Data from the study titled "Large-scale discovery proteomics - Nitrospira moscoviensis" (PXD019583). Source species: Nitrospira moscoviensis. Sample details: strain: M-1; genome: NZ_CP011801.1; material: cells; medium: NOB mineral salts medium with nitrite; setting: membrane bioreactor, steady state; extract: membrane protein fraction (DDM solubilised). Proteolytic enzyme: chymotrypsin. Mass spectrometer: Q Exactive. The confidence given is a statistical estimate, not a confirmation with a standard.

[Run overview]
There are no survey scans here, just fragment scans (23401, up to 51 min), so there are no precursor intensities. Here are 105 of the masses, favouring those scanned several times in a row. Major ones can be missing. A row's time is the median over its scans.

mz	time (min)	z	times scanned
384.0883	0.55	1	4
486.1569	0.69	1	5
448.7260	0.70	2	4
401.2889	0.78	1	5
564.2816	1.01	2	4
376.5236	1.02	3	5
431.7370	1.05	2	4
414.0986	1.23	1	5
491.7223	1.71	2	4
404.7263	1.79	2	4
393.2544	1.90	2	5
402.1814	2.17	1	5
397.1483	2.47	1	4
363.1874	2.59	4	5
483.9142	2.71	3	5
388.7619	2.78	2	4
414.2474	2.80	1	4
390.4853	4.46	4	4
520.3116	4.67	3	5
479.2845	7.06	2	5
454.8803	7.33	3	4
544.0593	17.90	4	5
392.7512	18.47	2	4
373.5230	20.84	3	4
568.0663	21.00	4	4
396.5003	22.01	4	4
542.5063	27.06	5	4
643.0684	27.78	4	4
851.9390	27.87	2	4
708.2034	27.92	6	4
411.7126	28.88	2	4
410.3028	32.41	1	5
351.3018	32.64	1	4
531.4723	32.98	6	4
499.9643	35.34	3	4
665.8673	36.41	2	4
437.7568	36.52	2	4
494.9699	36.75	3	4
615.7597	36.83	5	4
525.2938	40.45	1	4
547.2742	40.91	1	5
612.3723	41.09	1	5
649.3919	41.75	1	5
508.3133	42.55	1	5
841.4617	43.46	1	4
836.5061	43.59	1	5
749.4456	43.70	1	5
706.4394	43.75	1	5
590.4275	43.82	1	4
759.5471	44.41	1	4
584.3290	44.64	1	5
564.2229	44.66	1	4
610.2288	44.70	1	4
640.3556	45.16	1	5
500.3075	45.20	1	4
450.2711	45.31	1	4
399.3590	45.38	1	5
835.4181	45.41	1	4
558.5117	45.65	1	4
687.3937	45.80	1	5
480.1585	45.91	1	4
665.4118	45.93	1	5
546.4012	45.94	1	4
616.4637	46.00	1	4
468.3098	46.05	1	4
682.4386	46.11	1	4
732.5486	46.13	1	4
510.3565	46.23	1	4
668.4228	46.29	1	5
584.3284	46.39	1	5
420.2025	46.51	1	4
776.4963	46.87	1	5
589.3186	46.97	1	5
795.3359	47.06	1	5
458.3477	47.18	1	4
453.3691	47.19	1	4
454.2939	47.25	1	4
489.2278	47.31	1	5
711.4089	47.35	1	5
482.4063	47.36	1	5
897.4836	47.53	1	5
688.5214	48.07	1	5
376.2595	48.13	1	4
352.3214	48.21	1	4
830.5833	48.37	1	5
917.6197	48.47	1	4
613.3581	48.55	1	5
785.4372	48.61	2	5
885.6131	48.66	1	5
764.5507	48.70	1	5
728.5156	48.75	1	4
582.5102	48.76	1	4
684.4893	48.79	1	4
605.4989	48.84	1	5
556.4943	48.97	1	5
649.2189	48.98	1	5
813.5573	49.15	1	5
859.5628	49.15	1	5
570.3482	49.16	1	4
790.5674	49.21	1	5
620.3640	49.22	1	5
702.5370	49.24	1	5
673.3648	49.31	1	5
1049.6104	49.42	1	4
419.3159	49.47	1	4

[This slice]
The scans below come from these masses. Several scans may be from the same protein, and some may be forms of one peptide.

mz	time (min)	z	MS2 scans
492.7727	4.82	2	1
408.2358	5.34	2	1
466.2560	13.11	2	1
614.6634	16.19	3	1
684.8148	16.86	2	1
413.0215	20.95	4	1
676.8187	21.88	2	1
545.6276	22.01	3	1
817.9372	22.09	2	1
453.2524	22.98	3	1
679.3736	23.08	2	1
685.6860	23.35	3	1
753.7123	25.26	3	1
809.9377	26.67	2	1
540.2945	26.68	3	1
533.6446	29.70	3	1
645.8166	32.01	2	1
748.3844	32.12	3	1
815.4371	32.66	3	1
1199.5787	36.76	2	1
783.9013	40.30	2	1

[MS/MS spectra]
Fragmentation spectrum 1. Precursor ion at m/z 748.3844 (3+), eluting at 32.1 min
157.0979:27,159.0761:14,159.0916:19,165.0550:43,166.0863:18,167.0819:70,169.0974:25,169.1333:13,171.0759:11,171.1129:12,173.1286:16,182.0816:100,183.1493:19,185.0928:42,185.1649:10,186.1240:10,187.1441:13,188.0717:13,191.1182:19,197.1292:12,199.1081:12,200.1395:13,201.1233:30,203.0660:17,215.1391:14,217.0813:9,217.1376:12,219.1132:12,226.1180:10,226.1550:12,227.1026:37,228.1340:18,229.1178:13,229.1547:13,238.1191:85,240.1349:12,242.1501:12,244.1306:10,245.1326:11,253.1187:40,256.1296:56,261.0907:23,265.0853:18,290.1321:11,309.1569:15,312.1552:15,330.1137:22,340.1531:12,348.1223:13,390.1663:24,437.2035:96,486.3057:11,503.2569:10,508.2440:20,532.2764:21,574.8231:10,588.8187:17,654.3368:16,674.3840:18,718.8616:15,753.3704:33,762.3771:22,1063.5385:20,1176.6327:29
Ion assignments: 182.08 y1; 253.12 y2; 340.15 y3; 437.20 y4; 508.24 y5; 186.12 b2; 486.31 b5; 674.38 b7; 1063.54 b10; 532.28 b10^2+; 1176.63 b11; 588.82 b11^2+; 654.34 b12^2+; 718.86 b13^2+; 762.38 b14^2+; 169.10 b2-NH3; 753.37 b14-H2O^2+; 238.12 int(APS-H2O); 256.13 int(APS); 330.11 int(MES-H2O); 348.12 int(MES); 390.17 int(PEY)
Proposed peptide: KGTAKSTPEYIMESIVAPSAY
Confidence: very high, 99%

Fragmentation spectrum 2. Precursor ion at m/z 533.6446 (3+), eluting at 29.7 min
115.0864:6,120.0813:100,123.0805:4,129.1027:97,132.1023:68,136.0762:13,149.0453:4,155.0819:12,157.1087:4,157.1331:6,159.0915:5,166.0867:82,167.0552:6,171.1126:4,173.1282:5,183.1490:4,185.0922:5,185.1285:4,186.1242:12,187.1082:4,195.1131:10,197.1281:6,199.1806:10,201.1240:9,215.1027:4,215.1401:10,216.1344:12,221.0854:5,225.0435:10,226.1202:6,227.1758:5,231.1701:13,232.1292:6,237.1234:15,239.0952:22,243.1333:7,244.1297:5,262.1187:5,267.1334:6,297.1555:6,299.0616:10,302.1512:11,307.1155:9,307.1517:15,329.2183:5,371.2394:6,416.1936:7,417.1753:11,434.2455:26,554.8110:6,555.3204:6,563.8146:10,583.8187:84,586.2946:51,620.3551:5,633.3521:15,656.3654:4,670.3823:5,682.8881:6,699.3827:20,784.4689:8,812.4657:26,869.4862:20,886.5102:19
Ion assignments: 132.10 y1; 231.17 y2; 586.29 b5; 699.38 b6; 812.47 b7; 869.49 b8; 563.81 b10^2+; 620.36 b11^2+; 554.81 b10-H2O^2+; 784.47 a7
Proposed peptide: RQVSDILGKEIEVL
Confidence: very high, 99%

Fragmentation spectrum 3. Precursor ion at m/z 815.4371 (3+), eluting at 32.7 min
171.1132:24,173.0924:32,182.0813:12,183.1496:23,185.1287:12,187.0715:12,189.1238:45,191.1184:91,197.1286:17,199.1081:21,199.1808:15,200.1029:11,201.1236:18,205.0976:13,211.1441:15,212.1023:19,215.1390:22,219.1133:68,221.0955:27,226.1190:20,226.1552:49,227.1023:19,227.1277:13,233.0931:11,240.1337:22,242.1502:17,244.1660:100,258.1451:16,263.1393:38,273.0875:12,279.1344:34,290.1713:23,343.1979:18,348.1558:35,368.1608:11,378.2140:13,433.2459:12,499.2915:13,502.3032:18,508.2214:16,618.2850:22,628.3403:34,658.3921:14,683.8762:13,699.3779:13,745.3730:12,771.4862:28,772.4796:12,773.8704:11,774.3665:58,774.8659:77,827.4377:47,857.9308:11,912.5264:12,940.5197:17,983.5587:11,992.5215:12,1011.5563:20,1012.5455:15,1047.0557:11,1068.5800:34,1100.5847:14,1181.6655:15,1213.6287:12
Ion assignments: 189.12 y2; 290.17 y3; 171.11 b2; 658.39 b6; 771.49 b7; 499.29 b9^2+; 992.52 b18^2+; 343.20 y4-H2O; 1068.58 b20-H2O^2+
Proposed peptide: LGVPKYLPESELEKDEVGVATGL isolated at M+1
Confidence: high, 90%
Apparently also in the isolation window: RAASLEAQLAGLQGISGEKETLAM (3+), giving 221.10 y2; 628.34 b6; 699.38 b7; 827.44 b8; 940.52 b9; 1011.56 b10; 1181.67 b12

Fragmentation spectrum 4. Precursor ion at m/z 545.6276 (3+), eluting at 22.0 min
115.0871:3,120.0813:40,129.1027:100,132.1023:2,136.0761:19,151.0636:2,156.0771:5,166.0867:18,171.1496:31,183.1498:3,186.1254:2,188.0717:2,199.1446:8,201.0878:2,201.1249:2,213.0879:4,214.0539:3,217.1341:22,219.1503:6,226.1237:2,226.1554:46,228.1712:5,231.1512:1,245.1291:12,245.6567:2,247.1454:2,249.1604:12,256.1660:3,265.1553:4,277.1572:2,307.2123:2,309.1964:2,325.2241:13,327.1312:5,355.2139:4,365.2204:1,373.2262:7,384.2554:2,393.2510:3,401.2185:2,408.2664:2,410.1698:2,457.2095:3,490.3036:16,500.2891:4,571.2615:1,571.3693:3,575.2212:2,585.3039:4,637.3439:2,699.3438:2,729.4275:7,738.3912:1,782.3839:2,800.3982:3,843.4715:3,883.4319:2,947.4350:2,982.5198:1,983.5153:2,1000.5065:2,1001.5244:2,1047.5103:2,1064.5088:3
Ion assignments: 166.09 y1; 265.16 y2; 393.25 y3; 490.30 y4; 245.66 y4^2+; 637.34 y5; 738.39 y6; 1064.51 y9; 199.14 b2; 247.15 y2-H2O; 1000.51 y9-CH4SO; 171.15 a2; 325.22 int(VKP); 327.13 int(PDN); 373.23 int(KPF); 457.21 int(PFPD); 120.08 imm F
Proposed peptide: VVKPFPDNTM[+15.9949]PKVF
Confidence: very high, 99%

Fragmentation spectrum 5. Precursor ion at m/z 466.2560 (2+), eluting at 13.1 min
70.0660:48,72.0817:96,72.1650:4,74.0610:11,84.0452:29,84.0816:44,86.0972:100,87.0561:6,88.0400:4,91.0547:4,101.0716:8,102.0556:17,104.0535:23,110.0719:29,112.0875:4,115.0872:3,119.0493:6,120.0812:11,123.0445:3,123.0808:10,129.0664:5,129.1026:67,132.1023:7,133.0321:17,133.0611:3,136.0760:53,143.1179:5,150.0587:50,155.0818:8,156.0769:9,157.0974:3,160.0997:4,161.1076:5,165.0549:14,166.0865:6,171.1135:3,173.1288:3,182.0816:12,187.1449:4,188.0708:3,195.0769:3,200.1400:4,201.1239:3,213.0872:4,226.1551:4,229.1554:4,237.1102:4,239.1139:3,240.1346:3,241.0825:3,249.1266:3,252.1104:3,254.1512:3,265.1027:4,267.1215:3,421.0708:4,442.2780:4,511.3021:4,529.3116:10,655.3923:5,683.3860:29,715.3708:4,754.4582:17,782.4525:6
Ion assignments: 150.06 y1; 249.13 y2; 442.28 b4; 529.31 b5; 683.39 b7; 782.45 b8; 511.30 b5-H2O; 655.39 a7; 754.46 a8; 254.15 int(PGV); 70.07 imm P; 72.08 imm V; 104.05 imm M; 112.09 imm R-NH3
Proposed peptide: SRVVSPGVM
Confidence: very high, 98%

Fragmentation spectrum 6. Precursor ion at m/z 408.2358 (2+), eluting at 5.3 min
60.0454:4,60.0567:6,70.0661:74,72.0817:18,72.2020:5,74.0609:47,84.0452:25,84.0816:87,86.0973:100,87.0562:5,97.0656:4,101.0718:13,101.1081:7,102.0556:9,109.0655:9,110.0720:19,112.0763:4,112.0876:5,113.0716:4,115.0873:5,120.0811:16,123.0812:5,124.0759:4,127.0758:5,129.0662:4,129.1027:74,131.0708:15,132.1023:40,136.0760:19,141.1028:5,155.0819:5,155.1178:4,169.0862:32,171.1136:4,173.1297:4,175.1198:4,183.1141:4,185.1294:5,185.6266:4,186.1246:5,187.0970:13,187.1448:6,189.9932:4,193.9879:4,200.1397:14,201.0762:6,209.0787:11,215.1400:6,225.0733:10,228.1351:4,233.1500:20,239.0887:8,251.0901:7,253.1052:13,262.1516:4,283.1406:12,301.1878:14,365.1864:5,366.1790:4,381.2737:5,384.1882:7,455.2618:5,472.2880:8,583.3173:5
Ion assignments: 132.10 y1; 233.15 y2; 200.14 b2; 301.19 b3; 455.26 b5; 228.14 b5^2+; 583.32 b6; 215.14 y2-H2O; 183.11 b2-NH3; 101.11 a1; 283.14 int(PGQ); 384.19 int(TPGQ); 70.07 imm P; 74.06 imm T; 84.05 imm Q-NH3; 84.08 imm K-NH3; 86.10 imm L/I; 101.07 imm Q
Proposed peptide: KATPGQTL
Confidence: high, 85%

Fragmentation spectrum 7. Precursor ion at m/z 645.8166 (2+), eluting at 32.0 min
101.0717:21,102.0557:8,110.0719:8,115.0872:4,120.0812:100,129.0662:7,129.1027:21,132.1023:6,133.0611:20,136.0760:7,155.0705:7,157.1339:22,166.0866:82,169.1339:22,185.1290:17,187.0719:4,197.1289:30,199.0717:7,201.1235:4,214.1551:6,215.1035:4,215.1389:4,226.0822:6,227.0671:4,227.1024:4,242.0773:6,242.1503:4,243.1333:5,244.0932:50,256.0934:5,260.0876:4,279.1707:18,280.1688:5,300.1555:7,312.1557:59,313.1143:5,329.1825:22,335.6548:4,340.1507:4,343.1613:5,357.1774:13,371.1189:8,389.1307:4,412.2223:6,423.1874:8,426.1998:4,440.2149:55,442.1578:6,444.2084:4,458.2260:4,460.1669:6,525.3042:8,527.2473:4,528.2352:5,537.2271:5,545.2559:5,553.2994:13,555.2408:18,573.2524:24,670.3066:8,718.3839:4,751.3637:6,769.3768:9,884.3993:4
Ion assignments: 166.09 y1; 279.17 y2; 718.38 y6; 185.13 b2; 300.16 b3; 357.18 b4; 444.21 b5; 573.25 b6; 670.31 b7; 769.38 b8; 884.40 b9; 426.20 b5-H2O; 555.24 b6-H2O; 751.36 b8-H2O; 157.13 a2; 329.18 a4; 545.26 a6; 242.08 int(DGS-H2O); 244.09 int(ADG); 260.09 int(DGS); 312.16 int(PVD); 343.16 int(VDQ); 389.13 int(DGSE); 440.21 int(PVDQ); 553.30 int(PVDQI); 101.07 imm Q; 102.06 imm E; 120.08 imm F
Proposed peptide: LADGSEPVDQIF
Confidence: very high, 99%

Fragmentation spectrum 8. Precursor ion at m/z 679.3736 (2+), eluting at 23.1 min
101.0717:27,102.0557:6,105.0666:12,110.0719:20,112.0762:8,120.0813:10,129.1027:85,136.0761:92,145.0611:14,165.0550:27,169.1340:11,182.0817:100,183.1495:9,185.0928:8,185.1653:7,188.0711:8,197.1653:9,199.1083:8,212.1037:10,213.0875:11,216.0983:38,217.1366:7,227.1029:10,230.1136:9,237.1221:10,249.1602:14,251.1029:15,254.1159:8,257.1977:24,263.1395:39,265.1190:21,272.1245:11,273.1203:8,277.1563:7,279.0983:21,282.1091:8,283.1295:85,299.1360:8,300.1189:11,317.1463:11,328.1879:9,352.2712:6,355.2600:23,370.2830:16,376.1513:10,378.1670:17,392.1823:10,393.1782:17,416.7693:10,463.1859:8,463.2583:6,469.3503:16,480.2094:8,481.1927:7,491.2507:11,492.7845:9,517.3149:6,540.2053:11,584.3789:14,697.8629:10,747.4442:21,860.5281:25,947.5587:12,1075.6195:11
Ion assignments: 182.08 y1; 283.13 y2; 257.20 b2; 370.28 b3; 469.35 b4; 584.38 b5; 747.44 b6; 860.53 b7; 947.56 b8; 1075.62 b9; 265.12 y2-H2O; 393.18 y3-H2O; 480.21 y4-H2O; 481.19 y4-NH3; 352.27 b3-H2O; 212.10 int(QT-H2O); 216.10 int(SQ); 230.11 int(QT); 249.16 int(YL-CO); 251.10 int(DY-CO); 277.16 int(YL); 279.10 int(DY); 299.14 int(SQT-H2O); 317.15 int(SQT); 328.19 int(IVD); 378.17 int(VDY); 392.18 int(DYL); 491.25 int(IVDY); 101.07 imm Q; 136.08 imm Y
Proposed peptide: KKIVDYLSQTY
Confidence: very high, 99%

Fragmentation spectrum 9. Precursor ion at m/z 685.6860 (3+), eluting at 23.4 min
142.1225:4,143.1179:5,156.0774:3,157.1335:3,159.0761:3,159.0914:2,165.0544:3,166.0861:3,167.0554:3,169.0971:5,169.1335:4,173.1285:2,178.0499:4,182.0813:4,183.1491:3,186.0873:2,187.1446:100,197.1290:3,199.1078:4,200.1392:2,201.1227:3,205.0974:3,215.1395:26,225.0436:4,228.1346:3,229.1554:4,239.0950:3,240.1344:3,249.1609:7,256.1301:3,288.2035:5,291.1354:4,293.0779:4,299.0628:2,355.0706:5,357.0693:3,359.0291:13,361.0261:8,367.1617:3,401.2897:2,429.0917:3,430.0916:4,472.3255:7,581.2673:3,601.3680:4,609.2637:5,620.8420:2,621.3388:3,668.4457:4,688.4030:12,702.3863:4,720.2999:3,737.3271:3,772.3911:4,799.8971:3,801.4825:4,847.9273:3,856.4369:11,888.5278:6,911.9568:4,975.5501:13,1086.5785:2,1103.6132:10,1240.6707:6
Ion assignments: 288.20 y2; 401.29 y3; 472.33 y4; 601.37 y5; 688.40 y6; 801.48 y7; 888.53 y8; 975.55 y9; 1103.61 y10; 1240.67 y11; 620.84 y11^2+; 772.39 y14^2+; 856.44 y16^2+; 215.14 b2; 1086.58 y10-NH3; 847.93 y16-NH3^2+; 911.96 y17-H2O^2+; 197.13 b2-H2O; 187.14 a2; 159.08 int(AS); 169.10 int(PA); 173.13 int(SL-CO); 201.12 int(SL); 256.13 int(PAS); 609.26 int(PASSEH); 621.34 y11^2+ iso1
Proposed peptide: TIEPASSEHQSSLSEAIRL
Confidence: very high, 99%

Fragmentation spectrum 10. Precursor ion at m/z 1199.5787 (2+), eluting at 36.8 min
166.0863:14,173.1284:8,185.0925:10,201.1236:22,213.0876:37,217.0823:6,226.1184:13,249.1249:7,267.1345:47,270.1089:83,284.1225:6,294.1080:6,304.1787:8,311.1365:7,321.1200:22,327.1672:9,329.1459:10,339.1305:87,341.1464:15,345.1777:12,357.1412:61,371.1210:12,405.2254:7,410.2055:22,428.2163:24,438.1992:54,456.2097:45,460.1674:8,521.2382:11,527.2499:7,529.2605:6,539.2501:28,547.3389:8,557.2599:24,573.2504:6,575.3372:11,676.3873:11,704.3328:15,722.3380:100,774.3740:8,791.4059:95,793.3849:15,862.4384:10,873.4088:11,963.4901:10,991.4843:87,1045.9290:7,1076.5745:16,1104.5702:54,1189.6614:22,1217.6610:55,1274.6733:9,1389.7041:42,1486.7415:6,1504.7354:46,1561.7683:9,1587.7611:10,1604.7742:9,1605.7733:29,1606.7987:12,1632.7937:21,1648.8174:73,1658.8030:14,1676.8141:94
Ion assignments: 166.09 y1; 267.13 y2; 722.34 y7; 793.38 y8; 304.18 b2; 405.23 b3; 575.34 b5; 676.39 b6; 791.41 b7; 862.44 b8; 991.48 b9; 1104.57 b10; 1217.66 b11; 1274.67 b12; 1389.70 b13; 1504.74 b14; 1605.77 b15; 1676.81 b16; 249.12 y2-H2O; 704.33 y7-H2O; 774.37 b7-NH3; 1486.74 b14-H2O; 1587.76 b15-H2O; 1658.80 b16-H2O; 547.34 a5; 963.49 a9; 1076.57 a10; 1189.66 a11; 1648.82 a16; 173.13 int(VT-CO); 185.09 int(PD-CO); 201.12 int(VT); 213.09 int(PD); 217.08 int(TD); 270.11 int(PDG); 284.12 int(APD); 341.15 int(APDG); 345.18 int(GSVT); 357.14 int(PDGS); 456.21 int(PDGSV); 557.26 int(PDGSVT)
Proposed peptide: RFTGLTDAEILGDDTAPDGSVTF
Confidence: very high, 99%

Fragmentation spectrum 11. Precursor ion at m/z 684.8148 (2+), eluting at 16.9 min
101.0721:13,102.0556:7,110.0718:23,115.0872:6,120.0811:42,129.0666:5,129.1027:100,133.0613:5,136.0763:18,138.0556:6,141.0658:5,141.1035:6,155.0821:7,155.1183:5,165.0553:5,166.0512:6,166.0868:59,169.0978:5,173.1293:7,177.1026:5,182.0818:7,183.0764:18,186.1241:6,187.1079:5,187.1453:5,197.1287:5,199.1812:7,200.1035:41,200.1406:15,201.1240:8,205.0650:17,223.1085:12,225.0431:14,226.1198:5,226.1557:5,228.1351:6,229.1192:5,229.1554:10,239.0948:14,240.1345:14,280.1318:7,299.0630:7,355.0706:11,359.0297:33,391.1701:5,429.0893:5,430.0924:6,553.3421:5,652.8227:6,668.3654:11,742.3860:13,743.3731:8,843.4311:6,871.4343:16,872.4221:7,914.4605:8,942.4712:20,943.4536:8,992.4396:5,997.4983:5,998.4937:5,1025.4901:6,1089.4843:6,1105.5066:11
Ion assignments: 166.09 y1; 223.11 y2; 280.13 y3; 200.10 b2; 742.39 b7; 871.43 b8; 942.47 b9; 992.44 y10-CH4SO; 183.08 b2-NH3; 843.43 a8; 101.07 imm Q; 102.06 imm E; 120.08 imm F
Proposed peptide: AQLGRTDEAM[+15.9949]GGF
Confidence: very high, 99%

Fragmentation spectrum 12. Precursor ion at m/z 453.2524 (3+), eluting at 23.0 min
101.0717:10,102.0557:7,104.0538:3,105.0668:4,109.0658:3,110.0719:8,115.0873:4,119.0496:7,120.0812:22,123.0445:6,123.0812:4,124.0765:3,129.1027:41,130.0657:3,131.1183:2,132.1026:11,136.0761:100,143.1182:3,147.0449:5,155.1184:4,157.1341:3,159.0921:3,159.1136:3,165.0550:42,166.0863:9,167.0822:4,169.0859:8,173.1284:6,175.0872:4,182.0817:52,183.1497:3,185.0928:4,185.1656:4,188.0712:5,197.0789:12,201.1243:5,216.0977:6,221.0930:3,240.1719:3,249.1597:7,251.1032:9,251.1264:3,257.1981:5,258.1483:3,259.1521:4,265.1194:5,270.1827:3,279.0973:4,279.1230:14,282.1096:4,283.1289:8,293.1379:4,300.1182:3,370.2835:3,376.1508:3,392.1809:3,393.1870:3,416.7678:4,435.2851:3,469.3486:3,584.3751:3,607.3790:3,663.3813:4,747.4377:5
Same neutral mass as scan 8, at another charge and at about the same time. Shared peaks include that scan's b2, b3, b4, b5, b6, y1 and y2.
Ion assignments: 182.08 y1; 283.13 y2; 257.20 b2; 129.10 b2^2+; 370.28 b3; 469.35 b4; 584.38 b5; 747.44 b6; 265.12 y2-H2O; 240.17 b2-NH3; 173.13 int(LS-CO); 201.12 int(LS); 216.10 int(SQ); 251.10 int(DY-CO); 279.10 int(DY); 392.18 int(DYL); 101.07 imm Q; 136.08 imm Y
Proposed peptide: KKIVDYLSQTY
Confidence: very high, 99%

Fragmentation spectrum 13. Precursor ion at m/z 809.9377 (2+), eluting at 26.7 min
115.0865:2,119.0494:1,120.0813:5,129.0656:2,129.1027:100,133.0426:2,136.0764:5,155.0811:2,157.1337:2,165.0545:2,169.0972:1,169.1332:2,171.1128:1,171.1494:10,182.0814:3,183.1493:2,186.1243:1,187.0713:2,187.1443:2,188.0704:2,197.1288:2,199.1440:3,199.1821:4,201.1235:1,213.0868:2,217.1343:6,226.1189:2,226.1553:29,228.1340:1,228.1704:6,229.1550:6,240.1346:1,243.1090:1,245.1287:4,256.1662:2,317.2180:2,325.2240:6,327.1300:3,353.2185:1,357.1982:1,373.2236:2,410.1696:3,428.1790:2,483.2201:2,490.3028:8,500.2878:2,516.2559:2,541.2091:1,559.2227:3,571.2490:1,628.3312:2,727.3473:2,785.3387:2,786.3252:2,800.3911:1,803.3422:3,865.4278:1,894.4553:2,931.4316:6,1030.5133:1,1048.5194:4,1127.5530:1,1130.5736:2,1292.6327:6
Compared with scan 4, this peptide measures about 16.00 Da lighter. Recurring here: scan 4's b2 and y4. Shifted by that mass: scan 4's y9 to 1048.52.
Ion assignments: 490.30 y4; 1048.52 y9; 1292.63 y11; 199.14 b2; 1030.51 y9-H2O; 516.26 y9-NH3^2+; 171.15 a2; 120.08 imm F
Proposed peptide: VVKPFPDNTMPKVF
Confidence: high, 90%

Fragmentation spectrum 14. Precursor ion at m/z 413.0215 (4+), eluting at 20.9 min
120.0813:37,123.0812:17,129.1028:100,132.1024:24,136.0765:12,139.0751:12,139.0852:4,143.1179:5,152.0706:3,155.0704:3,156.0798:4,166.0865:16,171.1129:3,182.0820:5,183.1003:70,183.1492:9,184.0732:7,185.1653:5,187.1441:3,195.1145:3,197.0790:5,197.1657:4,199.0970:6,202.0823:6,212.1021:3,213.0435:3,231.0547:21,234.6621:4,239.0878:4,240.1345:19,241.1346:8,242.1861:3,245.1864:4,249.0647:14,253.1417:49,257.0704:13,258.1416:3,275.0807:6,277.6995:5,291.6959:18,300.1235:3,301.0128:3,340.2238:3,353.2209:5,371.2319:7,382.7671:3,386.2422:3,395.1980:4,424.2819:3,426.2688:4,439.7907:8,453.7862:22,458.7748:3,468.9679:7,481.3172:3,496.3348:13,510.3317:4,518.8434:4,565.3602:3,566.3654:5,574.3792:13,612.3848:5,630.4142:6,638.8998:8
Ion assignments: 132.10 y1; 245.19 y2; 187.14 y3^2+; 630.41 y5; 291.70 b5^2+; 340.22 b6^2+; 453.79 b9^2+; 510.33 b10^2+; 574.38 b11^2+; 638.90 b12^2+; 426.27 b12^3+; 468.97 b13^3+; 565.36 b5-NH3
Proposed peptide: RGRVLPIGGLKEKIL
Confidence: very high, 99%

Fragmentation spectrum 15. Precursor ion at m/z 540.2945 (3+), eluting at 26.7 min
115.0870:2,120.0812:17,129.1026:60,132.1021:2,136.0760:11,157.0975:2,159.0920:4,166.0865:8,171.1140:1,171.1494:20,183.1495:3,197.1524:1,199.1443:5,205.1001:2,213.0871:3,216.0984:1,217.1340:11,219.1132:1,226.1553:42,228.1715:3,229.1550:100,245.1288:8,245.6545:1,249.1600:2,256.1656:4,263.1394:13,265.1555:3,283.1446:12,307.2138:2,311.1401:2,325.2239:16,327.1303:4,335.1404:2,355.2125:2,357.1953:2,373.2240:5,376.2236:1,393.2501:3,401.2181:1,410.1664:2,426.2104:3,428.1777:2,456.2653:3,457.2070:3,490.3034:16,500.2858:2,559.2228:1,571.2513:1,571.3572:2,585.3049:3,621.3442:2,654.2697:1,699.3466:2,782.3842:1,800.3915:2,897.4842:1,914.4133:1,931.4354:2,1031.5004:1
Compared with scan 4, the neutral mass is about 16.00 Da lighter. The peaks in common include that scan's b2, y1, y2, y3, y4 and y4^2+. Moved by the same mass: that scan's y5 to 621.34.
Ion assignments: 166.09 y1; 265.16 y2; 393.25 y3; 490.30 y4; 245.65 y4^2+; 621.34 y5; 199.14 b2; 571.36 b5; 897.48 b8; 376.22 y3-NH3; 171.15 a2; 120.08 imm F
Proposed peptide: VVKPFPDNTMPKVF
Confidence: very high, 99%

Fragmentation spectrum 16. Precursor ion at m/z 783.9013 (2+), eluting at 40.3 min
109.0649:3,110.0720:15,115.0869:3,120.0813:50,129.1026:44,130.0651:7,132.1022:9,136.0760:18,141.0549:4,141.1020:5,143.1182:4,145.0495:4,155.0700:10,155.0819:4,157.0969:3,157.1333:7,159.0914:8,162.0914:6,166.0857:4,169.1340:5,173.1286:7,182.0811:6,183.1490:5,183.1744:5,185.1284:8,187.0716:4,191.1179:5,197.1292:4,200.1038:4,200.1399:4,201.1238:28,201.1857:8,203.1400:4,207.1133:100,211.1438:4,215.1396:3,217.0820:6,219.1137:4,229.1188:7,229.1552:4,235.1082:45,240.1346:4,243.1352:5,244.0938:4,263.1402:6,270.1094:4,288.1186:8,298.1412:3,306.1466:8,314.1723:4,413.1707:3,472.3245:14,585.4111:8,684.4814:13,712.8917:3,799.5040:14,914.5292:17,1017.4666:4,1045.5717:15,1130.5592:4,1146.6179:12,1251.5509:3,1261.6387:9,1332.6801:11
Ion assignments: 132.10 y1; 203.14 y2; 472.32 y4; 585.41 y5; 684.48 y6; 799.50 y7; 914.53 y8; 1045.57 y9; 1146.62 y10; 1261.64 y11; 1332.68 y12; 235.11 b2; 306.15 b3; 1251.55 b11; 185.13 y2-H2O; 207.11 a2; 187.07 int(AD); 191.12 int(FA-CO); 217.08 int(DT); 219.11 int(FA); 270.11 int(ADT-H2O); 288.12 int(ADT); 120.08 imm F
Proposed peptide: SFADTMDDVIRIAL
Confidence: very high, 99%

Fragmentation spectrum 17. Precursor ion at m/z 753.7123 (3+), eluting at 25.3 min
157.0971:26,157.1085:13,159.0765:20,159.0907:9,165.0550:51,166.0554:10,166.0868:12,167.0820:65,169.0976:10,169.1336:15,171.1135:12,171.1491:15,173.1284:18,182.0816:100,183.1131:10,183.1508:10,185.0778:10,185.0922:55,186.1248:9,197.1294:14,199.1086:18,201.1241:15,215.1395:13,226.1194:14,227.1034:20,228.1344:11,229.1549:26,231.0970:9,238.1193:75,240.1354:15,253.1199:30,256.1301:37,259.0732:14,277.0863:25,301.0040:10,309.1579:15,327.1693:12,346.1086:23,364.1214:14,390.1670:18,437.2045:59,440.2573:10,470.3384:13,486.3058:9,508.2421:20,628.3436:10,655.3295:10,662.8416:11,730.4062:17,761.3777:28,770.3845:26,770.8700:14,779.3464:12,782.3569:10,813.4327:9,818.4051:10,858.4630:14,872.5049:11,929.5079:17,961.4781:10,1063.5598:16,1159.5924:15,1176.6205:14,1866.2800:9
Against scan 1, this peptide measures about 15.98 Da heavier. Shared peaks include that scan's b2, b5, b11, y1, y2, y4 and y5.
Ion assignments: 182.08 y1; 253.12 y2; 437.20 y4; 508.24 y5; 186.12 b2; 486.31 b5; 1176.62 b11; 169.10 b2-NH3; 761.38 b14-H2O^2+; 818.41 b15-NH3^2+; 238.12 int(APS-H2O); 256.13 int(APS); 327.17 int(APSA); 346.11 int(M[+15.9949]ES-H2O); 364.12 int(M[+15.9949]ES); 390.17 int(PEY)
Proposed peptide: KGTAKSTPEYIM[+15.9949]ESIVAPSAY
Confidence: high, 90%

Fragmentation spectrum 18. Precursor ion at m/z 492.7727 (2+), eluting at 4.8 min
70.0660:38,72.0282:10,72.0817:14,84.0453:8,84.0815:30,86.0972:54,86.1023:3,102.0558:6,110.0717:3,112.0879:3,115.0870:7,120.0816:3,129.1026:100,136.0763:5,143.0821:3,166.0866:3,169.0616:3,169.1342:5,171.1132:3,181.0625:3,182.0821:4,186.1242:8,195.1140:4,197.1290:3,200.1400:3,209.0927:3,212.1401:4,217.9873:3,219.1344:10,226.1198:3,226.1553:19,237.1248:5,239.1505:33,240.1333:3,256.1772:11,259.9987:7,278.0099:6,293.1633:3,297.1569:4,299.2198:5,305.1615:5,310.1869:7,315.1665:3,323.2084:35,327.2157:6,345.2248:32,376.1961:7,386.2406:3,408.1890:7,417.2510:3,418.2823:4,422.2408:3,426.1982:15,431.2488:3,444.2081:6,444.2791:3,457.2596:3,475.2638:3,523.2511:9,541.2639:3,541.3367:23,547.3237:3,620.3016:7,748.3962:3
Ion assignments: 219.13 y2; 444.28 y4; 541.34 y5; 315.17 b3; 444.21 b4; 541.26 b5; 169.06 b2-H2O; 297.16 b3-H2O; 426.20 b4-H2O; 523.25 b5-H2O; 620.30 b6-H2O; 748.40 b7-H2O; 431.25 b8-H2O^2+; 102.06 a1; 323.21 int(PPK); 70.07 imm P; 84.05 imm E-H2O; 84.08 imm K-NH3; 86.10 imm L/I
Proposed peptide: EGKEPPKIS
Confidence: very high, 99%

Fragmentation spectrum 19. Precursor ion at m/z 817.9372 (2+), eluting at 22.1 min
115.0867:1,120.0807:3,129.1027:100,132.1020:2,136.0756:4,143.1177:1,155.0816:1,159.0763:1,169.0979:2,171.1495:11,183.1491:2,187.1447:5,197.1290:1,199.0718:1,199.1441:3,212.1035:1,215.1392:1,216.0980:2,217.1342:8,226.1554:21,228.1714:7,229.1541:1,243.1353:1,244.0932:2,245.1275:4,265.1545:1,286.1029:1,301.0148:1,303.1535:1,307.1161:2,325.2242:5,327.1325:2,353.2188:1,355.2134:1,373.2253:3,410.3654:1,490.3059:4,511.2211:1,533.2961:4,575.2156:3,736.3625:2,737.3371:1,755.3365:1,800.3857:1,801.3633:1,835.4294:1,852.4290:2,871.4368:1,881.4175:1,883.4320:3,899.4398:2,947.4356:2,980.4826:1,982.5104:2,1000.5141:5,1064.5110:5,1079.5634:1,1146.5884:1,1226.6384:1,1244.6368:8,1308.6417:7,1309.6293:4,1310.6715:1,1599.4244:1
The same neutral mass as scan 4, in a different charge state and at about the same time. Recurring here: that scan's b2, y2, y4 and y9.
Ion assignments: 265.15 y2; 490.31 y4; 852.43 y7; 1064.51 y9; 1308.64 y11; 199.14 b2; 1000.51 y9-CH4SO; 1244.64 y11-CH4SO; 171.15 a2; 120.08 imm F
Proposed peptide: VVKPFPDNTM[+15.9949]PKVF
Confidence: high, 90%

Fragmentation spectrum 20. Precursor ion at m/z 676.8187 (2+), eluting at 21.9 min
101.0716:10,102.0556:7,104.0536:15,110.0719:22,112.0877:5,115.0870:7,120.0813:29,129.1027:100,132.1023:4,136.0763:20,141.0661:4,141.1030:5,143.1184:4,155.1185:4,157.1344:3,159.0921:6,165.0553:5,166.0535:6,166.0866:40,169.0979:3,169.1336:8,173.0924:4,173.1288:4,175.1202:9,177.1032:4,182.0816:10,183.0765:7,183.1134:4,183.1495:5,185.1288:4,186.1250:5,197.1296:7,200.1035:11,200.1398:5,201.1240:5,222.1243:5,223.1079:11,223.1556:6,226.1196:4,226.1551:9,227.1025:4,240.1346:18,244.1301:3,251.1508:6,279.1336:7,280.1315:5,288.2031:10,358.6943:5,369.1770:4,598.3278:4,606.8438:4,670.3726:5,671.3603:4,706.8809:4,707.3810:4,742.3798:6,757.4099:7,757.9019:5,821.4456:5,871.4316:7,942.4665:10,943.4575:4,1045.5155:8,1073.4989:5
Compared with scan 11, this peptide measures about 15.99 Da lighter. The peaks in common include that scan's b2, b7, b8, b9, y1, y2 and y3.
Ion assignments: 166.09 y1; 223.11 y2; 280.13 y3; 200.10 b2; 742.38 b7; 871.43 b8; 942.47 b9; 1073.50 b10; 183.08 b2-NH3; 1045.52 a10; 101.07 imm Q; 102.06 imm E; 104.05 imm M; 112.09 imm R-NH3; 120.08 imm F
Proposed peptide: AQLGRTDEAMGGF
Confidence: very high, 98%

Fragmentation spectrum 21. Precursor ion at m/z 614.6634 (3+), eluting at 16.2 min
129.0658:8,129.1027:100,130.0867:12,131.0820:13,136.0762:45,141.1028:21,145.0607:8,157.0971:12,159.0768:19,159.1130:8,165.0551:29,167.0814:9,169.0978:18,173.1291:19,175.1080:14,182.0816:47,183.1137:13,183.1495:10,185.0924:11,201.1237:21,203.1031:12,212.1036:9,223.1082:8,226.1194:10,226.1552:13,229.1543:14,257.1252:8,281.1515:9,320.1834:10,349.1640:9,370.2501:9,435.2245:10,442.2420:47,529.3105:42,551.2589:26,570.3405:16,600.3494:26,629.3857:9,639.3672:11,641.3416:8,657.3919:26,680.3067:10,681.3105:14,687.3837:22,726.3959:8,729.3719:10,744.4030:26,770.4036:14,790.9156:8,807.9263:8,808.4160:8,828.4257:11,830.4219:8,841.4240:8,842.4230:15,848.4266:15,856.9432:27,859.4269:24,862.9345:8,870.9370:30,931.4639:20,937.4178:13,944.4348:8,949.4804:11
Ion assignments: 229.15 y2; 529.31 y5; 600.35 y6; 687.38 y7; 744.40 y8; 859.43 y9; 828.43 y18^2+; 657.39 b7; 729.37 b17^2+; 726.40 y8-H2O; 841.42 y9-H2O; 862.93 y19-H2O^2+; 169.10 b2-H2O; 159.11 a2; 226.12 int(PAG)
Proposed peptide: VSTKGALPAGTN[+0.9840]GSAGSRPL
Confidence: high, 90%

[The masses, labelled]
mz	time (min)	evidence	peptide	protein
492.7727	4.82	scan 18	EGKEPPKIS	Putative dihem cytochrome c (A0A0K2GGR8)
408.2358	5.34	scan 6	KATPGQTL	Putative General secretion pathway protein D (A0A0K2GFN2)
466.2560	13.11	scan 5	SRVVSPGVM	Putative General secretion pathway protein D (A0A0K2GFN2)
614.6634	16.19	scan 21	VSTKGALPAGTN[+0.9840]GSAGSRPL	Putative General secretion pathway protein D (A0A0K2GFN2)
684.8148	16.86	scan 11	AQLGRTDEAM[+15.9949]GGF	Putative General secretion pathway protein D (A0A0K2GFN2)
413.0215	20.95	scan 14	RGRVLPIGGLKEKIL	lon
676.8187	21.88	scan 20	AQLGRTDEAMGGF	Putative General secretion pathway protein D (A0A0K2GFN2)
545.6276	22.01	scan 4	VVKPFPDNTM[+15.9949]PKVF	Putative dihem cytochrome c (A0A0K2GGR8)
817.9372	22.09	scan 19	VVKPFPDNTM[+15.9949]PKVF	Putative dihem cytochrome c (A0A0K2GGR8)
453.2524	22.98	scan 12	KKIVDYLSQTY	Putative dihem cytochrome c (A0A0K2GGR8)
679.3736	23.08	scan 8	KKIVDYLSQTY	Putative dihem cytochrome c (A0A0K2GGR8)
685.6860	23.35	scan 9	TIEPASSEHQSSLSEAIRL	Putative General secretion pathway protein D (A0A0K2GFN2)
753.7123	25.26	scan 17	KGTAKSTPEYIM[+15.9949]ESIVAPSAY	Putative dihem cytochrome c (A0A0K2GGR8)
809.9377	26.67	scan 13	VVKPFPDNTMPKVF	Putative dihem cytochrome c (A0A0K2GGR8)
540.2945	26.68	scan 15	VVKPFPDNTMPKVF	Putative dihem cytochrome c (A0A0K2GGR8)
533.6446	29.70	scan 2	RQVSDILGKEIEVL	lon
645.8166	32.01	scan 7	LADGSEPVDQIF	Putative dihem cytochrome c (A0A0K2GGR8)
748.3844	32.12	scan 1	KGTAKSTPEYIMESIVAPSAY	Putative dihem cytochrome c (A0A0K2GGR8)
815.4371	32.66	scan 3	LGVPKYLPESELEKDEVGVATGL isolated at M+1	lon
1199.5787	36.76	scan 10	RFTGLTDAEILGDDTAPDGSVTF	Putative General secretion pathway protein D (A0A0K2GFN2)
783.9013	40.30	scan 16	SFADTMDDVIRIAL	lon

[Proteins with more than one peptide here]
- Scans 1, 4, 7, 8, 12, 13, 15, 17, 18 and 19: 5 peptides of Putative dihem cytochrome c (NITMOv2_3642, A0A0K2GGR8). These scans cover residues 322-333, 374-408 and 418-437 of its 437 residues.
- Scans 2, 3, 14 and 16: 4 peptides of Lon protease (lon, A0A0K2GGH6). These scans cover residues 206-219, 591-613, 722-736 and 770-783 of its 835 residues.
- Scans 5, 6, 9, 10, 11, 20 and 21: 6 peptides of Putative General secretion pathway protein D (NITMOv2_3369, A0A0K2GFN2). These scans cover residues 108-126, 140-152, 248-256, 628-647, 682-689 and 699-721 of its 770 residues.